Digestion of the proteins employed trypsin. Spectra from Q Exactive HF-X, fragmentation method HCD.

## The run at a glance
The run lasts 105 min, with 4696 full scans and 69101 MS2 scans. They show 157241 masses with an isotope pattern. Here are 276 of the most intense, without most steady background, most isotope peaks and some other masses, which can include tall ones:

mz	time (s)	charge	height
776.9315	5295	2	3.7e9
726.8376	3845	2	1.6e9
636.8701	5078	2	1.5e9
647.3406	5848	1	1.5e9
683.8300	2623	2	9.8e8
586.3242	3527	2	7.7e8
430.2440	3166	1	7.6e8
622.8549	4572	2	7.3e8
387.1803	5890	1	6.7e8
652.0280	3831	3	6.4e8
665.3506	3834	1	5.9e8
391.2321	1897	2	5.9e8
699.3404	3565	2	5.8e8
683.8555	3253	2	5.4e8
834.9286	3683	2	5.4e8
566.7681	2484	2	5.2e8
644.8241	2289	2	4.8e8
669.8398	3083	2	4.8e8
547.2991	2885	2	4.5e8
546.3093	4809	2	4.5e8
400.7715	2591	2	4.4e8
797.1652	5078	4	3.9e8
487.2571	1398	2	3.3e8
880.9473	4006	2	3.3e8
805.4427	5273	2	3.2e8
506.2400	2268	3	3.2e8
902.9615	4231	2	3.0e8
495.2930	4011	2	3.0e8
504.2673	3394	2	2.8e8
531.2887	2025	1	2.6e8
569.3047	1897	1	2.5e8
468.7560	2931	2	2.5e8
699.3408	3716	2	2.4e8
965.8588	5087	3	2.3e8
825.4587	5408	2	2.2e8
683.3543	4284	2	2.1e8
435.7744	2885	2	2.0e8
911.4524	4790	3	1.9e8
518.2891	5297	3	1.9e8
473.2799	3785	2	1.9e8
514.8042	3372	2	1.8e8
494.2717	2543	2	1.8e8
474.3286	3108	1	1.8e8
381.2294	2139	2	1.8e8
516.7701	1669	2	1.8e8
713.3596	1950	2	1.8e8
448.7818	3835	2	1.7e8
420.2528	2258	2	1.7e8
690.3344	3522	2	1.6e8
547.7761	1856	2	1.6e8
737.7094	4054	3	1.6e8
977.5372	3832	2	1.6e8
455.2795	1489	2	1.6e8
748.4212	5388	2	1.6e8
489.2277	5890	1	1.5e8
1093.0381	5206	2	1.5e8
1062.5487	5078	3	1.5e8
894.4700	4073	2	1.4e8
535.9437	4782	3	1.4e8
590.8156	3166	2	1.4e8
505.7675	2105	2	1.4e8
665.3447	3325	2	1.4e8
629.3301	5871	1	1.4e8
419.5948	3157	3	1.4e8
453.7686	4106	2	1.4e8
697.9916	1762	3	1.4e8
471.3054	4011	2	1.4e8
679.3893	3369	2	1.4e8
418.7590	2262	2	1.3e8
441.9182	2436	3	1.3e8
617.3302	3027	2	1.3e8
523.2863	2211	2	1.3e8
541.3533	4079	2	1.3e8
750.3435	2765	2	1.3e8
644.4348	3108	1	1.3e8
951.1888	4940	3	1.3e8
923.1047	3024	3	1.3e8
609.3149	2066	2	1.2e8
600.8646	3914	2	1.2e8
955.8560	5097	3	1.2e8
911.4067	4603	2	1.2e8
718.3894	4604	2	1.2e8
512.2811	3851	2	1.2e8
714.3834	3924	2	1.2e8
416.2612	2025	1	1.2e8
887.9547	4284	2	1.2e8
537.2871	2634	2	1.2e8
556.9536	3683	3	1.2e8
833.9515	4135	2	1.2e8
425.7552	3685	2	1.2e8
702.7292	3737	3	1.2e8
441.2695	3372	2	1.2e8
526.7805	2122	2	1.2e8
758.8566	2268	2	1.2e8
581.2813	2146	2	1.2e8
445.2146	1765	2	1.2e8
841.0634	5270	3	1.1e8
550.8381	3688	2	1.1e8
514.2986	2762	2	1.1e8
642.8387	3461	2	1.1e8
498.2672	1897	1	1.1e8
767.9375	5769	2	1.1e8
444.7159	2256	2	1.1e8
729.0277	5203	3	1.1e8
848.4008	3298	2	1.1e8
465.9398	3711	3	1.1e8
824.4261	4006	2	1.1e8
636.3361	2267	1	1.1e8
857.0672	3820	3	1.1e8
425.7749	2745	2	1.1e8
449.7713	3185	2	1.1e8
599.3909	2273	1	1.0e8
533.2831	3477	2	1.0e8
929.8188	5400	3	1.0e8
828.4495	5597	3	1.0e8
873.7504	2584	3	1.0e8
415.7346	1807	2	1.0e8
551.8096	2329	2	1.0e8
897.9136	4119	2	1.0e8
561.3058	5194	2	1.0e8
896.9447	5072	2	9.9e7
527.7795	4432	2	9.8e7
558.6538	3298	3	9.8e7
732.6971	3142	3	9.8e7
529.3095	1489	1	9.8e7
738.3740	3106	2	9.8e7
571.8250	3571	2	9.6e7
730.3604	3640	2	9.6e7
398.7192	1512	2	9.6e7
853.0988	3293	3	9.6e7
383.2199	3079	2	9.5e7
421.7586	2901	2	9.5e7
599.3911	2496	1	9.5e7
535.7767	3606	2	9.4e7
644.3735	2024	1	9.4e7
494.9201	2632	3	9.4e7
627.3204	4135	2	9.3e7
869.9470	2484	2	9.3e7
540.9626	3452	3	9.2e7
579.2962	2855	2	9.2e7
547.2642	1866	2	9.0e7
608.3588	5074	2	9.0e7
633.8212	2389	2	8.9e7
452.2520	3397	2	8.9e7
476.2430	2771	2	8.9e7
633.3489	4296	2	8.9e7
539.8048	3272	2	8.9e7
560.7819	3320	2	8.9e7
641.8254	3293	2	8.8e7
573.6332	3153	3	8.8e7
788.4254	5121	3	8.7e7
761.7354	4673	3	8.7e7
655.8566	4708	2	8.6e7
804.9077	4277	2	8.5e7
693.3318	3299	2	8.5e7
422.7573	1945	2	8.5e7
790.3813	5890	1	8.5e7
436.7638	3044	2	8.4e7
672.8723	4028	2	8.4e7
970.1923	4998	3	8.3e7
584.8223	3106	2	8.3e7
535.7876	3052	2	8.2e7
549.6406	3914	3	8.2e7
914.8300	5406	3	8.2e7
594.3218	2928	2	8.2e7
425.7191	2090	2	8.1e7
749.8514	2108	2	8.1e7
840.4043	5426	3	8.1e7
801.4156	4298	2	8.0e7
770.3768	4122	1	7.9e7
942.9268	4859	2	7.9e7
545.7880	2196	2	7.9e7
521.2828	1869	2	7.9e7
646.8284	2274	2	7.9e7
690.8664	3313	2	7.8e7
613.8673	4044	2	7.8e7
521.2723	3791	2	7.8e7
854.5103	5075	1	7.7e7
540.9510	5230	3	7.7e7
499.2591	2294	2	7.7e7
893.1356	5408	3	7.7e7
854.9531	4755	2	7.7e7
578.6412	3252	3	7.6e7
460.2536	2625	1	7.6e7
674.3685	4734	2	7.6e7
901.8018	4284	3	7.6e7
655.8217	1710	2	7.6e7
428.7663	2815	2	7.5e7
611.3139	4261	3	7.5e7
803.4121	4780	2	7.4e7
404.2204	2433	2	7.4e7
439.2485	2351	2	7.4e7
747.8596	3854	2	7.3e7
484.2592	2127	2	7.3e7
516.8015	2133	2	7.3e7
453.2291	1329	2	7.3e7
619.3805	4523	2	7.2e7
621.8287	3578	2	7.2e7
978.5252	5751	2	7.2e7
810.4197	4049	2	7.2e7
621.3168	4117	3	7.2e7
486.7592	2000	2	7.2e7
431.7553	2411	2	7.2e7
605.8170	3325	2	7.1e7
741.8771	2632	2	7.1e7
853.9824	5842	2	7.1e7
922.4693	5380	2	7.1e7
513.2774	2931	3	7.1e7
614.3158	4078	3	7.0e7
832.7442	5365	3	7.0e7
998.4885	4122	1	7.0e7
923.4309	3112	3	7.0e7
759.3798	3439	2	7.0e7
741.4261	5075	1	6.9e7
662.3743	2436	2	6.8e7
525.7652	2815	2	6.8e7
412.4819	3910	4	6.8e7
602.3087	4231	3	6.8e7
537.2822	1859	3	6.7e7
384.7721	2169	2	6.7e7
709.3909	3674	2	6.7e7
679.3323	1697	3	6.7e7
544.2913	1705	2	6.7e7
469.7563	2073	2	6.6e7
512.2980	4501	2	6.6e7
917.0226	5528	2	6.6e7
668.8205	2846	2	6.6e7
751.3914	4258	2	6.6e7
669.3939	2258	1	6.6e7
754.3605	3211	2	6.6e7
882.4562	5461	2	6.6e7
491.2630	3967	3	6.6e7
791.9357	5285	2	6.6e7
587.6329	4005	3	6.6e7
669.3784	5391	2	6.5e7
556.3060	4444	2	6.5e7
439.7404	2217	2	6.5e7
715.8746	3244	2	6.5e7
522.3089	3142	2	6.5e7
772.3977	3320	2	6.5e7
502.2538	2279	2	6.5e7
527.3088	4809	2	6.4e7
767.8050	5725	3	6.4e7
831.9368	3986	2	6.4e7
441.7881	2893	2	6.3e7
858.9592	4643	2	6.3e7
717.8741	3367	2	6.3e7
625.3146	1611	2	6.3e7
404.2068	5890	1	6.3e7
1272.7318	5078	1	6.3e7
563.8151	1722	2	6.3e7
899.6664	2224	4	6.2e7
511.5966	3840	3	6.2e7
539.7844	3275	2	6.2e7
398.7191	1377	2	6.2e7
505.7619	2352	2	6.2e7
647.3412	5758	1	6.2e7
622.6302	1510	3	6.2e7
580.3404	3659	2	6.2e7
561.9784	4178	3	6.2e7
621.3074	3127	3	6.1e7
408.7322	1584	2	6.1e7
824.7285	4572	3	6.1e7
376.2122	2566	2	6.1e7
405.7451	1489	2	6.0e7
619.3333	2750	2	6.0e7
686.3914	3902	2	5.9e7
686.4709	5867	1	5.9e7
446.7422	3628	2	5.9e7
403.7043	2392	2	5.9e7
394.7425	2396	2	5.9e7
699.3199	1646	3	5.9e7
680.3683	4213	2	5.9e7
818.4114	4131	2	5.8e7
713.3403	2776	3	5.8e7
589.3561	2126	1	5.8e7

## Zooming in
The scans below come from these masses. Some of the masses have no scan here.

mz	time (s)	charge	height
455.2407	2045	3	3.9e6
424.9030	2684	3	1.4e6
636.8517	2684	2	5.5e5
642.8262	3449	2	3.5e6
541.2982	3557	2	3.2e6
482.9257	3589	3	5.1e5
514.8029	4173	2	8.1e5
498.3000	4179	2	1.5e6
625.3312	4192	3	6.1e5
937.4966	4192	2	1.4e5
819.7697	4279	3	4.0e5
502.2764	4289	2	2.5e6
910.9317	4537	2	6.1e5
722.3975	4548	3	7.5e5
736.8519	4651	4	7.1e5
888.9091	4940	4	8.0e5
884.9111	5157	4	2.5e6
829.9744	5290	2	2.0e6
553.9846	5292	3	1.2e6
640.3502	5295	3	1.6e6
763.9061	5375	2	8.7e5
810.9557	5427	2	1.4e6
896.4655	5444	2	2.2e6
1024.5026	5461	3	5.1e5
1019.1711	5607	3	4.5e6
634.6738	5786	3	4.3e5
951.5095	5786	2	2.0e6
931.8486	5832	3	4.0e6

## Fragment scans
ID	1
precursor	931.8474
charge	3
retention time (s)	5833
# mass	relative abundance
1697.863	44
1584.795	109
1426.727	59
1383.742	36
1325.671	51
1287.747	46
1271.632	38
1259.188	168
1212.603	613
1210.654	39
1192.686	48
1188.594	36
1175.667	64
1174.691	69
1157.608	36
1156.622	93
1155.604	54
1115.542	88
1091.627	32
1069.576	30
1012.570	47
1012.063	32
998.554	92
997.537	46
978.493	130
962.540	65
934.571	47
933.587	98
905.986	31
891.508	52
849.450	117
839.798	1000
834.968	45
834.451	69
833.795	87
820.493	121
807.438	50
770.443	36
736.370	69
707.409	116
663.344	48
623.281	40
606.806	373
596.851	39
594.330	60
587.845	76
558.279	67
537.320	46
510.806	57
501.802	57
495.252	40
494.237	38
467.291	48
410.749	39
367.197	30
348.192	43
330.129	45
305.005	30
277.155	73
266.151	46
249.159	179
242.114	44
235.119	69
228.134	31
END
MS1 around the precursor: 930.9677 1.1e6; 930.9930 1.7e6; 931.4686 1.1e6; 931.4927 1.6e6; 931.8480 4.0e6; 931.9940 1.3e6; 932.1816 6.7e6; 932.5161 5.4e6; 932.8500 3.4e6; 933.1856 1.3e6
Peptide matches:
* YLPPATQVILISATLPHEILEM(+15.99)TAR, 0.99
Ion assignments: int QV at 228.13 | int PH at 235.12 | a2 at 249.16 | int PPA at 266.15 | b2 at 277.16 | int PPAT at 367.20 | y4 at 494.24 | int PPATQ at 495.25 | y9^2 at 558.28 | y10^2 at 606.81 | y5 at 623.28 | y11^2 at 663.34 | y6 at 736.37 | y22^3 at 807.44 | y23^3 at 839.80 | y7 at 849.45 | y16^2 at 905.99 | y17^2 at 962.54 | y8 at 978.49 | y18^2 at 1012.06 | y18^2 iso1 at 1012.57 | y9 at 1115.54 | b11-NH3 at 1192.69 | y22^2 at 1210.65 | y10 at 1212.60 | y23^2 at 1259.19 | y11 at 1325.67 | y12 at 1426.73 | y14 at 1584.80 | y15 at 1697.86

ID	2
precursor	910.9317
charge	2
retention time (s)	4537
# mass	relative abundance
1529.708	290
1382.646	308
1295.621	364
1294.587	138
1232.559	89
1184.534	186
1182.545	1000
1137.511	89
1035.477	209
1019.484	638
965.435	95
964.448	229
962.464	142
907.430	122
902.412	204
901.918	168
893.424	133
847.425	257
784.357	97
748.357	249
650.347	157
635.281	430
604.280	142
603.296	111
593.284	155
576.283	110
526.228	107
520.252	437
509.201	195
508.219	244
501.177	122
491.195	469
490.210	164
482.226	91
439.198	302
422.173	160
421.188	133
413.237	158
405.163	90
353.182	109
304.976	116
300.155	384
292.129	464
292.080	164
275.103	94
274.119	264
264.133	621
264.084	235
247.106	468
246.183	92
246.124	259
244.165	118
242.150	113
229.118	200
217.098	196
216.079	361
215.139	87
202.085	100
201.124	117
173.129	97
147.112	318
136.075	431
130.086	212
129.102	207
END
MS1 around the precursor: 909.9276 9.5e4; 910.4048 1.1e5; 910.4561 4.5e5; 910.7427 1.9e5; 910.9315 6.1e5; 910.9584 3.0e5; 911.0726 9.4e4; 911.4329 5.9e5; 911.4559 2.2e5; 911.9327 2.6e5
Peptide matches:
* QYFSIYGEVVDC(+57.02)NVK, 0.99
Ion assignments: y1-H2O at 129.10 | y1-NH3 at 130.09 | Imm-Y at 136.08 | y1 at 147.11 | int SI-CO at 173.13 | int SI at 201.12 | int EV at 229.12 | y2 at 246.18 | a2 at 264.13 | b2-H2O at 274.12 | b2-NH3 at 275.10 | b2 at 292.13 | b3-H2O at 421.19 | b3-NH3 at 422.17 | b3 at 439.20 | b4-H2O at 508.22 | b4-NH3 at 509.20 | y4 at 520.25 | b4 at 526.23 | y5 at 635.28 | b6-H2O at 784.36 | precursor-H2O^2 at 901.92 | precursor-NH3^2 at 902.41 | y8 at 962.46 | y9 at 1019.48 | y10 at 1182.55 | y11 at 1295.62 | y12 at 1382.65 | y13 at 1529.71

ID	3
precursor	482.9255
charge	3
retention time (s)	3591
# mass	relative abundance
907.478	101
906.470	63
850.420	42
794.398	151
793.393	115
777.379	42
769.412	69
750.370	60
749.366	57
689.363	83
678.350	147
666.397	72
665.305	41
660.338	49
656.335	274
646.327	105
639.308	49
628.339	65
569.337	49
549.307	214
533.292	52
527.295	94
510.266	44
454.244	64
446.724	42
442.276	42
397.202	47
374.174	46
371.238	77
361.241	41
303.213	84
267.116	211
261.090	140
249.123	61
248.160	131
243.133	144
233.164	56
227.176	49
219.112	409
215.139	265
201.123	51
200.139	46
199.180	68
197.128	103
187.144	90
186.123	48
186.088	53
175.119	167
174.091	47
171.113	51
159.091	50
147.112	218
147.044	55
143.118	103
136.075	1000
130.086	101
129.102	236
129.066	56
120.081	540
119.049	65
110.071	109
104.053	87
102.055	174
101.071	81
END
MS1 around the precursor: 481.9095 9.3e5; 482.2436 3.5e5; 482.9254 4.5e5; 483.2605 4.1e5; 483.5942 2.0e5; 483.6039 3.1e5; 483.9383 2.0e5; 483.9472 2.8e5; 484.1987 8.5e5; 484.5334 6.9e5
Peptide matches:
* QRIEELEGMLTK, 0.99
Ion assignments: a1 at 101.07 | Imm-E at 102.06 | Imm-M at 104.05 | y1-H2O at 129.10 | y1-NH3 at 130.09 | y1 at 147.11 | y2 at 248.16 | y3 at 361.24 | b4-NH3 at 510.27 | b4 at 527.30 | y5 at 549.31 | a5 at 628.34 | b5-NH3 at 639.31 | b5 at 656.34 | y6-H2O at 660.34 | y6 at 678.35 | b6 at 769.41

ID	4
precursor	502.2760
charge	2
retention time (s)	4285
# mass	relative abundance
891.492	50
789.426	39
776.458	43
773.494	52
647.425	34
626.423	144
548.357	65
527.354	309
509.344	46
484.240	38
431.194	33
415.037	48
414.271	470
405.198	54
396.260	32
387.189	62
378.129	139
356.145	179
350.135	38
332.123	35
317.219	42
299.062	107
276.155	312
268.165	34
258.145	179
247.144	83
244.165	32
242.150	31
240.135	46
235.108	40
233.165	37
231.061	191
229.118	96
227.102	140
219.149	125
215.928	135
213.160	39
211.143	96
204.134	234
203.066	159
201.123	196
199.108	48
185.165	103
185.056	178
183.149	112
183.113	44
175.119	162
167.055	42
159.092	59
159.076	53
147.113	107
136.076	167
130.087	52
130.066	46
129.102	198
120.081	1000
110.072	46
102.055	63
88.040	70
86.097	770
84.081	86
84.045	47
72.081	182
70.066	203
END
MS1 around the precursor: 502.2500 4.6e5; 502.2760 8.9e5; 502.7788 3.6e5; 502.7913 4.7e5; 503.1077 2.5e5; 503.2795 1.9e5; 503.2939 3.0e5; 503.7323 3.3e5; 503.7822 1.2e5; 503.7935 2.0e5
Peptide matches:
* DDFVLPIGK, 0.99
Ion assignments: Imm-P at 70.07 | Imm-V at 72.08 | Imm-K-NH3 at 84.08 | Imm-L/I at 86.10 | a1 at 88.04 | Imm-F at 120.08 | y1-H2O at 129.10 | y1-NH3 at 130.09 | y1 at 147.11 | int LP-CO at 183.15 | int VL-CO at 185.17 | a2 at 203.07 | y2 at 204.13 | int LP at 211.14 | int VL at 213.16 | int FV-CO at 219.15 | b2 at 231.06 | int FV at 247.14 | int PIG at 268.17 | y3 at 317.22 | a3 at 350.14 | b3 at 378.13 | y4-H2O at 396.26 | y4 at 414.27 | y5 at 527.35 | y6 at 626.42 | y7 at 773.49

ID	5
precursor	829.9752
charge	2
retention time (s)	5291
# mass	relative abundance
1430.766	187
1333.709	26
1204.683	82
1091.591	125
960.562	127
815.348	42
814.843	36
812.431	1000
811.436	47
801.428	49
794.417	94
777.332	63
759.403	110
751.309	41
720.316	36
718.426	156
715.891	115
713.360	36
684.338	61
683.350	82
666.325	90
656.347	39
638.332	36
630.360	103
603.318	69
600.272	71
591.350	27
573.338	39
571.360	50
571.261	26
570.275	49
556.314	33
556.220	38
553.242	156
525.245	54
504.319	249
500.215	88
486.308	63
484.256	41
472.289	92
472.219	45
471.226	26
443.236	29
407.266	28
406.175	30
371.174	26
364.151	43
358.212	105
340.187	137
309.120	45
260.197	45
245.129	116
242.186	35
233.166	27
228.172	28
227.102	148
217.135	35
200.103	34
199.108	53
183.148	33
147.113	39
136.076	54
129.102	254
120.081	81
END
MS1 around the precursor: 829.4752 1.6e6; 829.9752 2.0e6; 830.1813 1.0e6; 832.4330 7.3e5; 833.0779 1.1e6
Peptide matches:
* KVPELMEIFVPVTR via the M+1 peak, 0.99
Ion assignments: Imm-F at 120.08 | b2 at 228.17 | int PEL at 340.19 | y3-NH3 at 358.21 | int PELM at 471.23 | y4 at 472.29 | y5 at 571.36 | int PELME at 600.27 | int PELMEI at 713.36 | y12^2 at 715.89 | y6 at 718.43 | y8 at 960.56 | y9 at 1091.59 | y10 at 1204.68 | y11 at 1333.71 | y12 at 1430.77

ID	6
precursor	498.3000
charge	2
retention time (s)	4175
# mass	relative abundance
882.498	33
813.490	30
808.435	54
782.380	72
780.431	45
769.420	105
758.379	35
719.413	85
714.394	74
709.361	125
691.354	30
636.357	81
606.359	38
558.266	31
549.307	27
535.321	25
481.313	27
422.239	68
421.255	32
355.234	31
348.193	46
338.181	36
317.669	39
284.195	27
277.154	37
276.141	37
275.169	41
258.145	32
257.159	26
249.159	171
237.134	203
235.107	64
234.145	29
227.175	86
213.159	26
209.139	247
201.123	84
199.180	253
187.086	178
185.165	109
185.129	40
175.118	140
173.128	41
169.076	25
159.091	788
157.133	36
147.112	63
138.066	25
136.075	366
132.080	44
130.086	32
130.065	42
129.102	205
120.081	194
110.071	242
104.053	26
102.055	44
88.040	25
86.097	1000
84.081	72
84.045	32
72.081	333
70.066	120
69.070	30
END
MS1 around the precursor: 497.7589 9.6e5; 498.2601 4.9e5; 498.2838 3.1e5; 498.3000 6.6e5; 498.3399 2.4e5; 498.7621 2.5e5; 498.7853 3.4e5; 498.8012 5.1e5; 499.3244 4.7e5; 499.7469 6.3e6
Peptide matches:
* ILYALFQK, 0.99
Ion assignments: Imm-Q-NH3 at 84.05 | Imm-K-NH3 at 84.08 | Imm-L/I at 86.10 | Imm-F at 120.08 | y1-H2O at 129.10 | y1-NH3 at 130.09 | Imm-Y at 136.08 | y1 at 147.11 | a2 at 199.18 | b2 at 227.18 | y2-H2O at 257.16 | y2-NH3 at 258.15 | y2 at 275.17 | int LYA at 348.19 | y3 at 422.24 | y4 at 535.32 | y5 at 606.36 | y6 at 769.42 | y7 at 882.50

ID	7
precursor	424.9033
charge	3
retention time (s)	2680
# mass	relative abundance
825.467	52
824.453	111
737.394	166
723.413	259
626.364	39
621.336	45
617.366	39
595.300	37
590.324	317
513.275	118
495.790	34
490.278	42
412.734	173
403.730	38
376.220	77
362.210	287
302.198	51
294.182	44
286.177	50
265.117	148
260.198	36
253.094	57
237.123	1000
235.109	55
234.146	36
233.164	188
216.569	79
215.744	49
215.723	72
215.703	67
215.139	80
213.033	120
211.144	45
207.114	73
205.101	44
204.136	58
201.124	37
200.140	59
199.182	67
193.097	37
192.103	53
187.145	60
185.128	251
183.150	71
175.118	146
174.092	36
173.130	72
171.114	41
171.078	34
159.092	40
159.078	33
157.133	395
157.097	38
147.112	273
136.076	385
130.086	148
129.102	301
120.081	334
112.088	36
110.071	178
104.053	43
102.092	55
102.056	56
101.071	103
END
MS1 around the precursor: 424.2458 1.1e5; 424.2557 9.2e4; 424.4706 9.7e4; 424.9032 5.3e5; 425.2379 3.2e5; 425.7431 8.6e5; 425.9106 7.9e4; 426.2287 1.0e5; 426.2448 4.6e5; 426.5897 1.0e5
Peptide matches:
* TYAITPLHAASK, 0.99
Ion assignments: Imm-H at 110.07 | y1-H2O at 129.10 | y1-NH3 at 130.09 | Imm-Y at 136.08 | y1 at 147.11 | int AI-CO at 157.13 | int AS at 159.08 | int PL-CO at 183.15 | int AI at 185.13 | int IT-CO at 187.15 | int YA-CO at 207.11 | int PL at 211.14 | int IT at 215.14 | y2 at 234.15 | int YA at 235.11 | a2 at 237.12 | b2 at 265.12 | int AIT at 286.18 | y7^2 at 362.21 | y4 at 376.22 | y8-H2O^2 at 403.73 | y8^2 at 412.73 | int PLHAA at 490.28 | y10-H2O^2 at 495.79 | y5 at 513.28 | y6 at 626.36 | y7 at 723.41 | y8 at 824.45

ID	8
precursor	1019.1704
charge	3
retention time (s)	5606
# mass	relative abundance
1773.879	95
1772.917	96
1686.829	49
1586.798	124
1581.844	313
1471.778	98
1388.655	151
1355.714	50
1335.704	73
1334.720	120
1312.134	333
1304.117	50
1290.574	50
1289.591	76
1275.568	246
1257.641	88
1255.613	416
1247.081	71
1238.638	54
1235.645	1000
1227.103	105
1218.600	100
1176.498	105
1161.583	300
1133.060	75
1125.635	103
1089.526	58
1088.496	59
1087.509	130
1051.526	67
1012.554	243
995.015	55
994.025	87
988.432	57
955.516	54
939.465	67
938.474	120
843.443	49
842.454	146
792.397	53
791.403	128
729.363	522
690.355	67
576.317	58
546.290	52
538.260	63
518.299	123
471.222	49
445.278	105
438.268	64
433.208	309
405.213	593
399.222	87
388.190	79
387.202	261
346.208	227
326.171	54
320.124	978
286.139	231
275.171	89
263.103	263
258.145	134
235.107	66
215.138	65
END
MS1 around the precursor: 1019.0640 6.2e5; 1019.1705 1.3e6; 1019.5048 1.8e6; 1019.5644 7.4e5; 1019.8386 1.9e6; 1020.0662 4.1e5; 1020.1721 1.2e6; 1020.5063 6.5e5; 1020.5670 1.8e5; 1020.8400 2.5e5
Peptide matches: no reliable match

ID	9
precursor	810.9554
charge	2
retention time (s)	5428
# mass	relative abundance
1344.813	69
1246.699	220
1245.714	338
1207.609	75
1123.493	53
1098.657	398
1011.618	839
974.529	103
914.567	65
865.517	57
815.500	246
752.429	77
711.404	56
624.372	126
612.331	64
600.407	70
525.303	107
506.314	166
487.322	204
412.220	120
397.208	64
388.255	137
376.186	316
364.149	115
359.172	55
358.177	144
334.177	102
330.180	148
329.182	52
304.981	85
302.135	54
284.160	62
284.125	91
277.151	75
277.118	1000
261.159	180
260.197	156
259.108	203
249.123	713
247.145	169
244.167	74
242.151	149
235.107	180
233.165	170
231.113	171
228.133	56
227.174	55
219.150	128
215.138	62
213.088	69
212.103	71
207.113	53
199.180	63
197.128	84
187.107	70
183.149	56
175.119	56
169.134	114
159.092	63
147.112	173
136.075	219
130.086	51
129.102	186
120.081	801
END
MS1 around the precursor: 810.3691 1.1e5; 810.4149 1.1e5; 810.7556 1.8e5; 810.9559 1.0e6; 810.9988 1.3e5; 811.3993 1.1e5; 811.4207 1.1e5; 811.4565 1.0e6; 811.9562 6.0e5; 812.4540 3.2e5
Peptide matches:
* EFVFSPVSQIVQLK, 0.99
Ion assignments: Imm-F at 120.08 | y1-H2O at 129.10 | y1-NH3 at 130.09 | y1 at 147.11 | int PV-CO at 169.13 | int VS at 187.11 | int PV at 197.13 | int FS-CO at 207.11 | int FV-CO at 219.15 | int VQ at 228.13 | int FS at 235.11 | int QI at 242.15 | int FV at 247.15 | a2 at 249.12 | b2-H2O at 259.11 | y2 at 260.20 | b2 at 277.12 | int SPV at 284.16 | int SQI at 329.18 | int VFS at 334.18 | b3-H2O at 358.18 | b3 at 376.19 | y3 at 388.26 | int PVSQ at 412.22 | y4 at 487.32 | y9^2 at 506.31 | int PVSQI at 525.30 | y5 at 600.41 | int PVSQIV at 624.37 | y7 at 815.50 | y8 at 914.57 | y9 at 1011.62 | y10 at 1098.66 | y11 at 1245.71

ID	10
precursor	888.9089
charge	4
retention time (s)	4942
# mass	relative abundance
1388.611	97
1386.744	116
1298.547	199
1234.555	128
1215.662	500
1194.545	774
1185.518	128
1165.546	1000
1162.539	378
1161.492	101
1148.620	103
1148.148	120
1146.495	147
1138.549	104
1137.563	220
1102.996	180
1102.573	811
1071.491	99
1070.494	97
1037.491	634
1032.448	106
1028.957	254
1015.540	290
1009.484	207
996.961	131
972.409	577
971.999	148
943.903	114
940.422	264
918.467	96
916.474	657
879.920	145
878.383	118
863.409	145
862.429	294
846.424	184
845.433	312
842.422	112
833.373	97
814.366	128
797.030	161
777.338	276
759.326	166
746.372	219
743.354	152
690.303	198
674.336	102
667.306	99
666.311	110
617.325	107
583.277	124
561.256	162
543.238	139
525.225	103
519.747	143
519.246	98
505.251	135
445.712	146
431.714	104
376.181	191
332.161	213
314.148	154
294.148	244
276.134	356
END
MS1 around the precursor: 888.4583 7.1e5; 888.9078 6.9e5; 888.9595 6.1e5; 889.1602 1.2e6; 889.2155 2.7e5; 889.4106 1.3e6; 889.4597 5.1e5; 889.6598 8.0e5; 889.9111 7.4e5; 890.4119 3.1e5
Peptide matches:
* FRC(+57.02)P(+15.99)EALFQPSFLGMESAGIHETC(+57.02)YNSIM(+15.99)K, 0.90
Ion assignments: y2 at 294.15 | int PSF-H2O at 314.15 | int PSF at 332.16 | b7^2 at 445.71 | b8^2 at 519.25 | b9^2 at 583.28 | b11-H2O^2 at 666.31 | b6-H2O at 759.33 | b6 at 777.34 | y15^2 at 878.38 | y17-CH4SO^2 at 940.42 | y16^2 at 943.90 | y17^2 at 972.41 | y18-CH4SO^2 at 996.96 | y18^2 at 1028.96 | y8 at 1032.45 | b8 at 1037.49 | b19^2 at 1071.49 | y9 at 1161.49 | y21-CH4SO^2 at 1162.54 | b9 at 1165.55 | y21-H2O^2 at 1185.52 | y21^2 at 1194.55 | y10-CH4SO at 1234.56 | y10 at 1298.55
Looks chimeric with: DSSTGLLSVAVEQIGGDK, charge 2, m/z 888.46; its peaks: y4 at 376.18 | y6 at 617.33 | b7 at 674.34 | y7 at 746.37 | y8 at 845.43 | y9 at 916.47 | y10 at 1015.54 | y11 at 1102.57 | y12 at 1215.66

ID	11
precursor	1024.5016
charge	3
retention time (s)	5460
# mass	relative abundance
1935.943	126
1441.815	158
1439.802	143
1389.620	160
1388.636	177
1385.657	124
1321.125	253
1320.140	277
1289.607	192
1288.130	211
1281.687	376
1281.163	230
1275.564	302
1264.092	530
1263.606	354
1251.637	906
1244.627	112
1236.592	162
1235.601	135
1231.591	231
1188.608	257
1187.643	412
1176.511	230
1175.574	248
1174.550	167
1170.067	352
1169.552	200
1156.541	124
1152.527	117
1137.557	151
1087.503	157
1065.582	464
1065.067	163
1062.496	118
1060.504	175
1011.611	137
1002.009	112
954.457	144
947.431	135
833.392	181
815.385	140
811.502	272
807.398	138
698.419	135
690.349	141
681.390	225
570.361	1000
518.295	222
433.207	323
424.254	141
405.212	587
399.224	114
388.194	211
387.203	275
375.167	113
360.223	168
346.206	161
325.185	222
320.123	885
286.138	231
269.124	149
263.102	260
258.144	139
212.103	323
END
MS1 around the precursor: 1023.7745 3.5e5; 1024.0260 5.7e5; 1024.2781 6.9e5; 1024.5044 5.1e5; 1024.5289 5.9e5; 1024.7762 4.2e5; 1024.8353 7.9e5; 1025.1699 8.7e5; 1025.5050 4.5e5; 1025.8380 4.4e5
Peptide matches: unassigned

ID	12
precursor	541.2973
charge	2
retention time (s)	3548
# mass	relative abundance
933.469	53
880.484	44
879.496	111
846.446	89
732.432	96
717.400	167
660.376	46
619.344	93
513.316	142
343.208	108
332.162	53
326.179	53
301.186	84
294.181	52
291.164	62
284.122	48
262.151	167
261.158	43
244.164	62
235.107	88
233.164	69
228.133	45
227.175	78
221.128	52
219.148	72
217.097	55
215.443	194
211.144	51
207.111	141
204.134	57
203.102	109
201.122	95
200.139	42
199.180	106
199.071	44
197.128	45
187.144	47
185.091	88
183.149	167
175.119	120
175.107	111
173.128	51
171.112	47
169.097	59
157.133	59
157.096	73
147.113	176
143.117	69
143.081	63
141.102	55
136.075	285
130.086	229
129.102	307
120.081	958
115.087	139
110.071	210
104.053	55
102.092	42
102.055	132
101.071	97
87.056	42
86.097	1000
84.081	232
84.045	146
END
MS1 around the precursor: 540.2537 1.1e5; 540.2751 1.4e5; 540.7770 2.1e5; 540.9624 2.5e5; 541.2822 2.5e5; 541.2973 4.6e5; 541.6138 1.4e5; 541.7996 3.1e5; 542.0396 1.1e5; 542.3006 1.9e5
Peptide matches:
* TTFLNTLSGK, 0.99
Ion assignments: Imm-K-NH3 at 84.08 | Imm-L/I at 86.10 | Imm-N at 87.06 | Imm-F at 120.08 | y1-H2O at 129.10 | y1-NH3 at 130.09 | y1 at 147.11 | a2 at 175.11 | b2-H2O at 185.09 | b2 at 203.10 | y2 at 204.13 | y3 at 291.16 | b3-H2O at 332.16 | y6 at 619.34 | y7 at 732.43 | y8 at 879.50

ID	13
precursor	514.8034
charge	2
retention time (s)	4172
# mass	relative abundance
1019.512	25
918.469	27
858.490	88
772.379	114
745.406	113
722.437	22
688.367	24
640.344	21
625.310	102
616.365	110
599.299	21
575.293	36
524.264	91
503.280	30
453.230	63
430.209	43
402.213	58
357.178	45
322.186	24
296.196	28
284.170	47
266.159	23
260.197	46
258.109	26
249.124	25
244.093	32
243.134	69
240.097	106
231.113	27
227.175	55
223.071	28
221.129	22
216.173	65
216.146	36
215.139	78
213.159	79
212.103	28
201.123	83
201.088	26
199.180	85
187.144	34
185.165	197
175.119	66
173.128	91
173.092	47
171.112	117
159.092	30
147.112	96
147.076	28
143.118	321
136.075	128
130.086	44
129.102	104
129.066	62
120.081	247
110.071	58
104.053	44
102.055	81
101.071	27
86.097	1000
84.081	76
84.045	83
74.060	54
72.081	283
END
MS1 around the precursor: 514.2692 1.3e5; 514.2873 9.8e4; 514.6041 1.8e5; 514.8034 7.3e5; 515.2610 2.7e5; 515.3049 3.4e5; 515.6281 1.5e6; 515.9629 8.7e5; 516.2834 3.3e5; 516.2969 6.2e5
Peptide matches:
* GLLELNELK, 0.95
Ion assignments: Imm-E-H2O at 84.05 | Imm-K-NH3 at 84.08 | Imm-L/I at 86.10 | Imm-E at 102.06 | y1-H2O at 129.10 | y1-NH3 at 130.09 | a2 at 143.12 | y1 at 147.11 | b2 at 171.11 | y2 at 260.20 | int ELN at 357.18 | y4 at 503.28 | y5 at 616.37 | y6 at 745.41 | y7 at 858.49

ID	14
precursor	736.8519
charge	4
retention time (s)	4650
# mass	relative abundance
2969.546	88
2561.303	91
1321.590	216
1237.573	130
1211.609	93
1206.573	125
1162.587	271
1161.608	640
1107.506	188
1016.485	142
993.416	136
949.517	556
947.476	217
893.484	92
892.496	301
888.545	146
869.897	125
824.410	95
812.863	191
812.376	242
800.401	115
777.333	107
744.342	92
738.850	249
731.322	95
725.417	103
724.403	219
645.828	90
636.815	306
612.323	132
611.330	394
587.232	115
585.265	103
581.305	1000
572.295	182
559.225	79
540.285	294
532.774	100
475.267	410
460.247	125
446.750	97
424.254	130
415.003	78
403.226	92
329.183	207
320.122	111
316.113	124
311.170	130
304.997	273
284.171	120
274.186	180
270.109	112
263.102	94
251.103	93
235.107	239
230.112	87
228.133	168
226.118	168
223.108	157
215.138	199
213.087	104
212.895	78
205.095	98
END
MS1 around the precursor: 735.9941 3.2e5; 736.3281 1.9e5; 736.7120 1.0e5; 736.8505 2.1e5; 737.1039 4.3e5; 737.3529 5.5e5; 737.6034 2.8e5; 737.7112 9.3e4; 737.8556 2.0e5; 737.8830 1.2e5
Peptide matches:
* GGLTLDKDFC(+57.02)VDFGEEPDGPALAHEVR, 0.99
Ion assignments: int FG at 205.10 | int PD at 213.09 | int LT at 215.14 | int GPA at 226.12 | b3 at 228.13 | int DF-CO at 235.11 | int DF at 263.10 | int PDG at 270.11 | y2 at 274.19 | b4-H2O at 311.17 | int GEE at 316.11 | int DFG at 320.12 | b4 at 329.18 | y3 at 403.23 | b5-H2O at 424.25 | y8^2 at 446.75 | y9^2 at 475.27 | y10^2 at 532.77 | y4 at 540.29 | y11-H2O^2 at 572.30 | y11^2 at 581.31 | y5 at 611.33 | y12-H2O^2 at 636.82 | y12^2 at 645.83 | y6 at 724.40 | y14^2 at 738.85 | b8 at 800.40 | y15^2 at 812.38 | y16^2 at 869.90 | y8 at 892.50 | b9 at 947.48 | y9 at 949.52 | b10 at 1107.51 | y11 at 1161.61 | b11 at 1206.57 | b12 at 1321.59

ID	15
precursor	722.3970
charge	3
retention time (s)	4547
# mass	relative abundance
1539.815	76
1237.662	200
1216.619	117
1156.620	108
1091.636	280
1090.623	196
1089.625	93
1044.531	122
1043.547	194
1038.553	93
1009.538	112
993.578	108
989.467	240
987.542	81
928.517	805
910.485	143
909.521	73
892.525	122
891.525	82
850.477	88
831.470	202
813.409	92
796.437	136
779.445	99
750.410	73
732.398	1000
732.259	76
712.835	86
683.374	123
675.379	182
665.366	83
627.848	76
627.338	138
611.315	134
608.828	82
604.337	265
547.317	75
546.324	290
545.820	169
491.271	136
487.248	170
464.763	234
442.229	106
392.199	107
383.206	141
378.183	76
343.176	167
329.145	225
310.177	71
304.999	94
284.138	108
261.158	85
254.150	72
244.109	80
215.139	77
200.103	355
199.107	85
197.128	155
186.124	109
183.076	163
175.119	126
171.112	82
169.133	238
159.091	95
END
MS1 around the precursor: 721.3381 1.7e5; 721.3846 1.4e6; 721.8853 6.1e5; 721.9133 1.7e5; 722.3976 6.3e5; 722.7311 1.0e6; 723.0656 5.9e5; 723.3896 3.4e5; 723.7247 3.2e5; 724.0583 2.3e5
Peptide matches:
* AQELGKPWVLDPVGAGATSLR, 0.99
Ion assignments: Imm-W at 159.09 | int PV-CO at 169.13 | int LG at 171.11 | y1 at 175.12 | b2-NH3 at 183.08 | int GK at 186.12 | int PV at 197.13 | b2 at 200.10 | int PVG at 254.15 | int PW at 284.14 | b3 at 329.15 | int PWV at 383.21 | b4 at 442.23 | y10^2 at 464.76 | y5 at 547.32 | y6 at 604.34 | int PWVLD at 611.32 | b6 at 627.34 | y7 at 675.38 | y8 at 732.40 | y9 at 831.47 | b8 at 910.49 | y10 at 928.52 | b9 at 1009.54 | y20-H2O^2 at 1038.55 | y11 at 1043.55 | y12 at 1156.62 | b11 at 1237.66

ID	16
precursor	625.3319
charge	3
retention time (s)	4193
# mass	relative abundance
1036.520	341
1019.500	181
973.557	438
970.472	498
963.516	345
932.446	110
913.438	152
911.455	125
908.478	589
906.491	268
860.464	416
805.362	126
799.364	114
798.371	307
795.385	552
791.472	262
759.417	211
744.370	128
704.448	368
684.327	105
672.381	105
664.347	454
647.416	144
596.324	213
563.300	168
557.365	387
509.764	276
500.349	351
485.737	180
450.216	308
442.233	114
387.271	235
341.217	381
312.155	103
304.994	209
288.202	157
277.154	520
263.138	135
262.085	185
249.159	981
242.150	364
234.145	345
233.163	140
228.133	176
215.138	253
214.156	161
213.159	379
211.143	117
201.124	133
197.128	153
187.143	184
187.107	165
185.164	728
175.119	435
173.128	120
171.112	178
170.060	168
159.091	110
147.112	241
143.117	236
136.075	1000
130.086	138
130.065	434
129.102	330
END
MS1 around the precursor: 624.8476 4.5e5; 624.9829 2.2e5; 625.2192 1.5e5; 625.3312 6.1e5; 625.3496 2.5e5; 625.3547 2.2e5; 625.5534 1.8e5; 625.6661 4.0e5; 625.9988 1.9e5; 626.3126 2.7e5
Peptide matches:
* SSTLHSANLGDSGFLVIR, 0.99
Ion assignments: y1 at 175.12 | y2 at 288.20 | y3 at 387.27 | y4 at 500.35 | y5 at 647.42 | b7 at 684.33 | y6 at 704.45 | b15^2 at 744.37 | y7 at 791.47 | b8 at 798.37 | y8 at 906.49 | b9 at 911.46 | y9 at 963.52
Looks chimeric with: VLQLMTLTDSK, charge 2, m/z 624.85; its peaks: y1 at 147.11 | b2 at 213.16 | y2 at 234.15 | b3 at 341.22 | y4 at 450.22 | y5 at 563.30 | y6 at 664.35 | y7 at 795.39 | y8 at 908.48

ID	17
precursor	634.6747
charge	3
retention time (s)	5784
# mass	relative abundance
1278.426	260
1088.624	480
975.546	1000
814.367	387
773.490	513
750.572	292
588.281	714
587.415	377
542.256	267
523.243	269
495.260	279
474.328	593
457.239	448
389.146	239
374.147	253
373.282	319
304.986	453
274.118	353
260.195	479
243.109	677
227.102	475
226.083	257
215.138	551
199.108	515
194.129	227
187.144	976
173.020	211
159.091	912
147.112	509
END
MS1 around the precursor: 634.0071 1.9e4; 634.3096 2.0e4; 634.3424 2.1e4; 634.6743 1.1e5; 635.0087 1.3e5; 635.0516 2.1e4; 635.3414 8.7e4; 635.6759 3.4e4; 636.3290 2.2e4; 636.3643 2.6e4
Peptide matches:
* TLNQMPELSDWLTLIK, 0.99
Ion assignments: y1 at 147.11 | Imm-W at 159.09 | y3^2 at 187.14 | int PE-CO at 199.11 | b2 at 215.14 | int PE at 227.10 | int NQ at 243.11 | y2 at 260.20 | y3 at 373.28 | int NQM at 374.15 | int SDW at 389.15 | b4 at 457.24 | y4 at 474.33 | y5 at 587.42 | b5 at 588.28 | y6 at 773.49 | b7 at 814.37 | y8 at 975.55 | y9 at 1088.62

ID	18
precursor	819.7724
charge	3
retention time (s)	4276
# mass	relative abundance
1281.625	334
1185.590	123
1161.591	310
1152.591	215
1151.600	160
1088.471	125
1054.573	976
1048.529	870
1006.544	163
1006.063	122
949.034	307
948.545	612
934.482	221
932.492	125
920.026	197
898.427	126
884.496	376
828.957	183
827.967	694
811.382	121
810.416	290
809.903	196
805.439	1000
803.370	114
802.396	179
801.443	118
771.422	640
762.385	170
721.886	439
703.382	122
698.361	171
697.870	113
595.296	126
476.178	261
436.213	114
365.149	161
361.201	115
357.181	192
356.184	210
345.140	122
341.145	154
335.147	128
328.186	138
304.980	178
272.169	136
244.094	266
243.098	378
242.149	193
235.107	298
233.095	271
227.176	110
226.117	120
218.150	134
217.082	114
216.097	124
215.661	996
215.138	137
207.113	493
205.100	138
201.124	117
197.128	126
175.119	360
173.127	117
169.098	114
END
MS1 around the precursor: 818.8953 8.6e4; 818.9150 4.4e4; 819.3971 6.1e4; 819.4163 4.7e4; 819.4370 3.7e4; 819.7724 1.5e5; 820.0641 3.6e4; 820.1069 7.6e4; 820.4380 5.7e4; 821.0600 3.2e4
Peptide matches:
* SFNPDGAILVTTPQAVSVNDVRR via the M+1 peak, 0.85
* another sequence or form, 0.15
Ion assignments: y1 at 175.12 | a2 at 207.11 | b2 at 235.11 | int GAI at 242.15 | int DGA at 244.09 | int PDGA at 341.15 | y20^3 at 703.38 | y13^2 at 721.89 | y14^2 at 771.42 | y15^2 at 827.97 | y16^2 at 884.50 | b9-NH3 at 898.43 | y17^2 at 920.03 | y18^2 at 948.55 | y20^2 at 1054.57

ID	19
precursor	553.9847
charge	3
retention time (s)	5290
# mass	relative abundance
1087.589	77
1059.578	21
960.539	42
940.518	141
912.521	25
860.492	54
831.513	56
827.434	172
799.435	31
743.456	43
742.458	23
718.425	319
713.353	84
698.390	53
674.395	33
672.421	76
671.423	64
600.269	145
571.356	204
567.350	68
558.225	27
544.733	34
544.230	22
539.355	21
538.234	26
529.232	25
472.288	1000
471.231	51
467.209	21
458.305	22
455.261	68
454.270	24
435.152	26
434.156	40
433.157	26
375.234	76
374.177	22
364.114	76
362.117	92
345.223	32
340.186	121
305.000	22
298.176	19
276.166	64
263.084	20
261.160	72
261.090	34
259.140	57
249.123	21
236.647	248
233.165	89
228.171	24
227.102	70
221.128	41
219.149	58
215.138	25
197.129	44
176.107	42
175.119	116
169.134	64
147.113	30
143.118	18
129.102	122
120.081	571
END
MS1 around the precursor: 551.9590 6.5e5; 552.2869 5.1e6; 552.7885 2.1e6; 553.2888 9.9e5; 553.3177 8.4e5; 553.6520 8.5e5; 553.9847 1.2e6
Peptide matches:
* KVPELMEIFVPVTR via the M+2 peak, 0.99
Ion assignments: Imm-F at 120.08 | int VP-CO at 169.13 | y1 at 175.12 | int VP at 197.13 | int PE at 227.10 | b2 at 228.17 | int IF-CO at 233.17 | y4^2 at 236.65 | y2-NH3 at 259.14 | int ME at 261.09 | int IF at 261.16 | y2 at 276.17 | int PVT at 298.18 | int PEL at 340.19 | int ELM at 374.18 | y3 at 375.23 | b4 at 454.27 | y4-NH3 at 455.26 | int PELM at 471.23 | y4 at 472.29 | a5 at 539.36 | b5 at 567.35 | y5 at 571.36 | int PELME at 600.27 | b6 at 698.39 | int PELMEI at 713.35 | y6 at 718.43 | a7 at 799.44 | b7 at 827.43 | y7 at 831.51 | a8 at 912.52 | b8 at 940.52 | b9 at 1087.59

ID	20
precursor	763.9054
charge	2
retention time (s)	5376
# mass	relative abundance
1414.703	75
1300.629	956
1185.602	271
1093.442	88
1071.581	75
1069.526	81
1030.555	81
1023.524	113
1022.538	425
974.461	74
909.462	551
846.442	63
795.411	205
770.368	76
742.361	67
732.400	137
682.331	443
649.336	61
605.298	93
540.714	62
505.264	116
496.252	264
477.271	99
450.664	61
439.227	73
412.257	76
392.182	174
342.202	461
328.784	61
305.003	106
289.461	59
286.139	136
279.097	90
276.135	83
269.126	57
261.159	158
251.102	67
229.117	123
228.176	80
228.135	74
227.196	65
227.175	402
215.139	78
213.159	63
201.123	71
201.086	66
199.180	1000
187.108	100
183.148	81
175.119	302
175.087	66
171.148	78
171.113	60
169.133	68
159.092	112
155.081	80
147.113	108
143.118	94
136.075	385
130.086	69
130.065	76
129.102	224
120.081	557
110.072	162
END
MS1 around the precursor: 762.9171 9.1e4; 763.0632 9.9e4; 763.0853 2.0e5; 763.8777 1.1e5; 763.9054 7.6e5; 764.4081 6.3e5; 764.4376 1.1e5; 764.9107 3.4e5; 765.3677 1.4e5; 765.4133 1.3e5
Peptide matches:
* IIDYLNIWGYTR, 0.75
* another sequence or form, 0.25
Ion assignments: Imm-Y at 136.08 | Imm-W at 159.09 | y1 at 175.12 | a2 at 199.18 | int ID-CO at 201.12 | b2 at 227.18 | int LN at 228.14 | int ID at 229.12 | int DY-CO at 251.10 | int DY at 279.10 | b3 at 342.20 | int IDY at 392.18 | y3 at 439.23 | a4 at 477.27 | y4 at 496.25 | b4 at 505.26 | y5 at 682.33 | b6 at 732.40 | y6 at 795.41 | y7 at 909.46 | y8 at 1022.54 | y9 at 1185.60 | y10 at 1300.63

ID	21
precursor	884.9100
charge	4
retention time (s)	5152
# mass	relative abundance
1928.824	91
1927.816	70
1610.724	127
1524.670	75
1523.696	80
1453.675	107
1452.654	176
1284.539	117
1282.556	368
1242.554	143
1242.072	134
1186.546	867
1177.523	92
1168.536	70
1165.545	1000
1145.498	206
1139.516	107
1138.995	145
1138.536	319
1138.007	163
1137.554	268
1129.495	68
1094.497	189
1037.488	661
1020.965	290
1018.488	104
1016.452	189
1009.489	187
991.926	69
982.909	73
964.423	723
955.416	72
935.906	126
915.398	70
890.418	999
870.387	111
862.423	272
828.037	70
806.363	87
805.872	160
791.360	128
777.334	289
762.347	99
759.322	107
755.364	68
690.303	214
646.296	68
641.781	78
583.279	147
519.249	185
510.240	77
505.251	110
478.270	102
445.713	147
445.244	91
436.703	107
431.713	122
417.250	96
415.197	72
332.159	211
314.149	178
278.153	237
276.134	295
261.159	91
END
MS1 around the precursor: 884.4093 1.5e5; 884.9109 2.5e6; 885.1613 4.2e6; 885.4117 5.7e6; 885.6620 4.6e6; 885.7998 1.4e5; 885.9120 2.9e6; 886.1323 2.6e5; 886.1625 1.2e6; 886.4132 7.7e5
Against scan 10, this peptide measures about 16.00 Da lighter. Recurring here: that scan's b6, b7^2, b8, b8^2, b9 and b9^2. Moved by the same mass, divided by the ion's charge: that scan's y2 to 278.15, y8 to 1016.45, y9 to 1145.50, y10 to 1282.56, y15^2 to 870.39.
Peptide matches:
* FRC(+57.02)P(+15.99)EALFQPSFLGMESAGIHETC(+57.02)YNSIMK, 0.99
Ion assignments: int LF at 261.16 | int FQ at 276.13 | y2 at 278.15 | int PSF-H2O at 314.15 | int PSF at 332.16 | b7-H2O^2 at 436.70 | int PSFL at 445.24 | b7^2 at 445.71 | y4 at 478.27 | b8-H2O^2 at 510.24 | b8^2 at 519.25 | b9^2 at 583.28 | y10^2 at 641.78 | y6 at 755.36 | b6-H2O at 759.32 | y13^2 at 762.35 | b6 at 777.33 | y21^3 at 791.36 | y14^2 at 805.87 | a7 at 862.42 | y15^2 at 870.39 | b7 at 890.42 | y7 at 915.40 | y16^2 at 935.91 | y17^2 at 964.42 | a8 at 1009.49 | y8 at 1016.45 | y18^2 at 1020.97 | b8 at 1037.49 | y19^2 at 1094.50 | y20-NH3^2 at 1129.50 | a9 at 1137.55 | y20^2 at 1138.01 | y9 at 1145.50 | b9 at 1165.55 | y21-H2O^2 at 1177.52 | y21^2 at 1186.55 | y22-NH3^2 at 1242.07 | y10 at 1282.56 | y12 at 1452.65 | y13 at 1523.70 | y14 at 1610.72 | y17 at 1927.82 | y17 iso1 at 1928.82

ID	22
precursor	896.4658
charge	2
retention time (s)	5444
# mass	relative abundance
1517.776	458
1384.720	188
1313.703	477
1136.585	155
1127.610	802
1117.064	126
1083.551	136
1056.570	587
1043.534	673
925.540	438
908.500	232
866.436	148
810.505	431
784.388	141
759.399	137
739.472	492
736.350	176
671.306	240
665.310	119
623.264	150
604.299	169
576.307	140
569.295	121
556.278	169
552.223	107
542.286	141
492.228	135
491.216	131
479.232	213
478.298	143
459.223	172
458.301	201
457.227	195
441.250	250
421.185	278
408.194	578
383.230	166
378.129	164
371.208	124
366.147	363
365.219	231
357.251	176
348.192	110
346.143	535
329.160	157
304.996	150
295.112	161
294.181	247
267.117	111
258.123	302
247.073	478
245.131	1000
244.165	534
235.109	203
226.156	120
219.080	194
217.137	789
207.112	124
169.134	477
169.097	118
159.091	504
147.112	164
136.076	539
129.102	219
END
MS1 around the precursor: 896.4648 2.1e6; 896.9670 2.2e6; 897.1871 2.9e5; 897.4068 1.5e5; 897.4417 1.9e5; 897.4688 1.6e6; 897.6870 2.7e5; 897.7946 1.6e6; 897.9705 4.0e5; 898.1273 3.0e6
Peptide matches: no confident match

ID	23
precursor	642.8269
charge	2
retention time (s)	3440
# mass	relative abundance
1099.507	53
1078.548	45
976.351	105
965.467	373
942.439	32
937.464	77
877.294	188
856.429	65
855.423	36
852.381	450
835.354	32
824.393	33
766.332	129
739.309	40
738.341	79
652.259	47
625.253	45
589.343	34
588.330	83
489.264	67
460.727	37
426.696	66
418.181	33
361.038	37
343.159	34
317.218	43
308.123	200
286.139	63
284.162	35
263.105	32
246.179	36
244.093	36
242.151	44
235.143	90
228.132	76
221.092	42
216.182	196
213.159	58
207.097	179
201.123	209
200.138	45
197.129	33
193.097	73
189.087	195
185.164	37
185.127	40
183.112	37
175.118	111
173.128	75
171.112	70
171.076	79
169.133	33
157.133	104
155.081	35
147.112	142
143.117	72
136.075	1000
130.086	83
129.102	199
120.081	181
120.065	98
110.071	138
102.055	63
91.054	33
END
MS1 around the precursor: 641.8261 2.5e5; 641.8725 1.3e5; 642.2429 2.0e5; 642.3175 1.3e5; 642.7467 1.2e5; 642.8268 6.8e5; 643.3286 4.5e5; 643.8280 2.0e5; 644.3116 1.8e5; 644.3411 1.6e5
Peptide matches:
* LSHGDDLNIIST, 0.99
Ion assignments: y1-H2O at 102.06 | Imm-H at 110.07 | y1 at 120.07 | a2 at 173.13 | b2-H2O at 183.11 | y2-H2O at 189.09 | b2 at 201.12 | y2 at 207.10 | int DLN at 343.16 | b8-NH3^2 at 418.18 | b8^2 at 426.70 | b6 at 625.25 | b7 at 738.34 | a8 at 824.39 | b8-NH3 at 835.35 | b8 at 852.38 | b9 at 965.47 | b10 at 1078.55

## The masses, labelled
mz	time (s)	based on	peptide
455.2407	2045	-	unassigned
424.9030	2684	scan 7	TYAITPLHAASK
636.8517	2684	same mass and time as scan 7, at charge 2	TYAITPLHAASK
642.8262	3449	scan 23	LSHGDDLNIIST
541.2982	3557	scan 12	TTFLNTLSGK
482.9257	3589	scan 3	QRIEELEGMLTK
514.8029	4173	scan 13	GLLELNELK
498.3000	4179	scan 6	ILYALFQK
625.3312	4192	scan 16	SSTLHSANLGDSGFLVIR
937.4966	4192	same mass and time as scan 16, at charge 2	SSTLHSANLGDSGFLVIR
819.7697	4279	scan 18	SFNPDGAILVTTPQAVSVNDVRR via the M+1 peak
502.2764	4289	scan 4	DDFVLPIGK
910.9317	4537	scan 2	QYFSIYGEVVDC(+57.02)NVK
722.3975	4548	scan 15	AQELGKPWVLDPVGAGATSLR
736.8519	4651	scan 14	GGLTLDKDFC(+57.02)VDFGEEPDGPALAHEVR
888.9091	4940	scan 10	FRC(+57.02)P(+15.99)EALFQPSFLGMESAGIHETC(+57.02)YNSIM(+15.99)K
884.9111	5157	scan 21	FRC(+57.02)P(+15.99)EALFQPSFLGMESAGIHETC(+57.02)YNSIMK
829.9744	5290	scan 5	KVPELMEIFVPVTR via the M+1 peak
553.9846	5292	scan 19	KVPELMEIFVPVTR via the M+2 peak
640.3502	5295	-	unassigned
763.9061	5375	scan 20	IIDYLNIWGYTR (uncertain)
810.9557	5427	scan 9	EFVFSPVSQIVQLK
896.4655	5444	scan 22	unassigned
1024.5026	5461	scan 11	unassigned
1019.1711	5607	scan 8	unassigned
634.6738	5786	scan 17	TLNQMPELSDWLTLIK
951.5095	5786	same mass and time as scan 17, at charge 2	TLNQMPELSDWLTLIK
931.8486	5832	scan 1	YLPPATQVILISATLPHEILEM(+15.99)TAR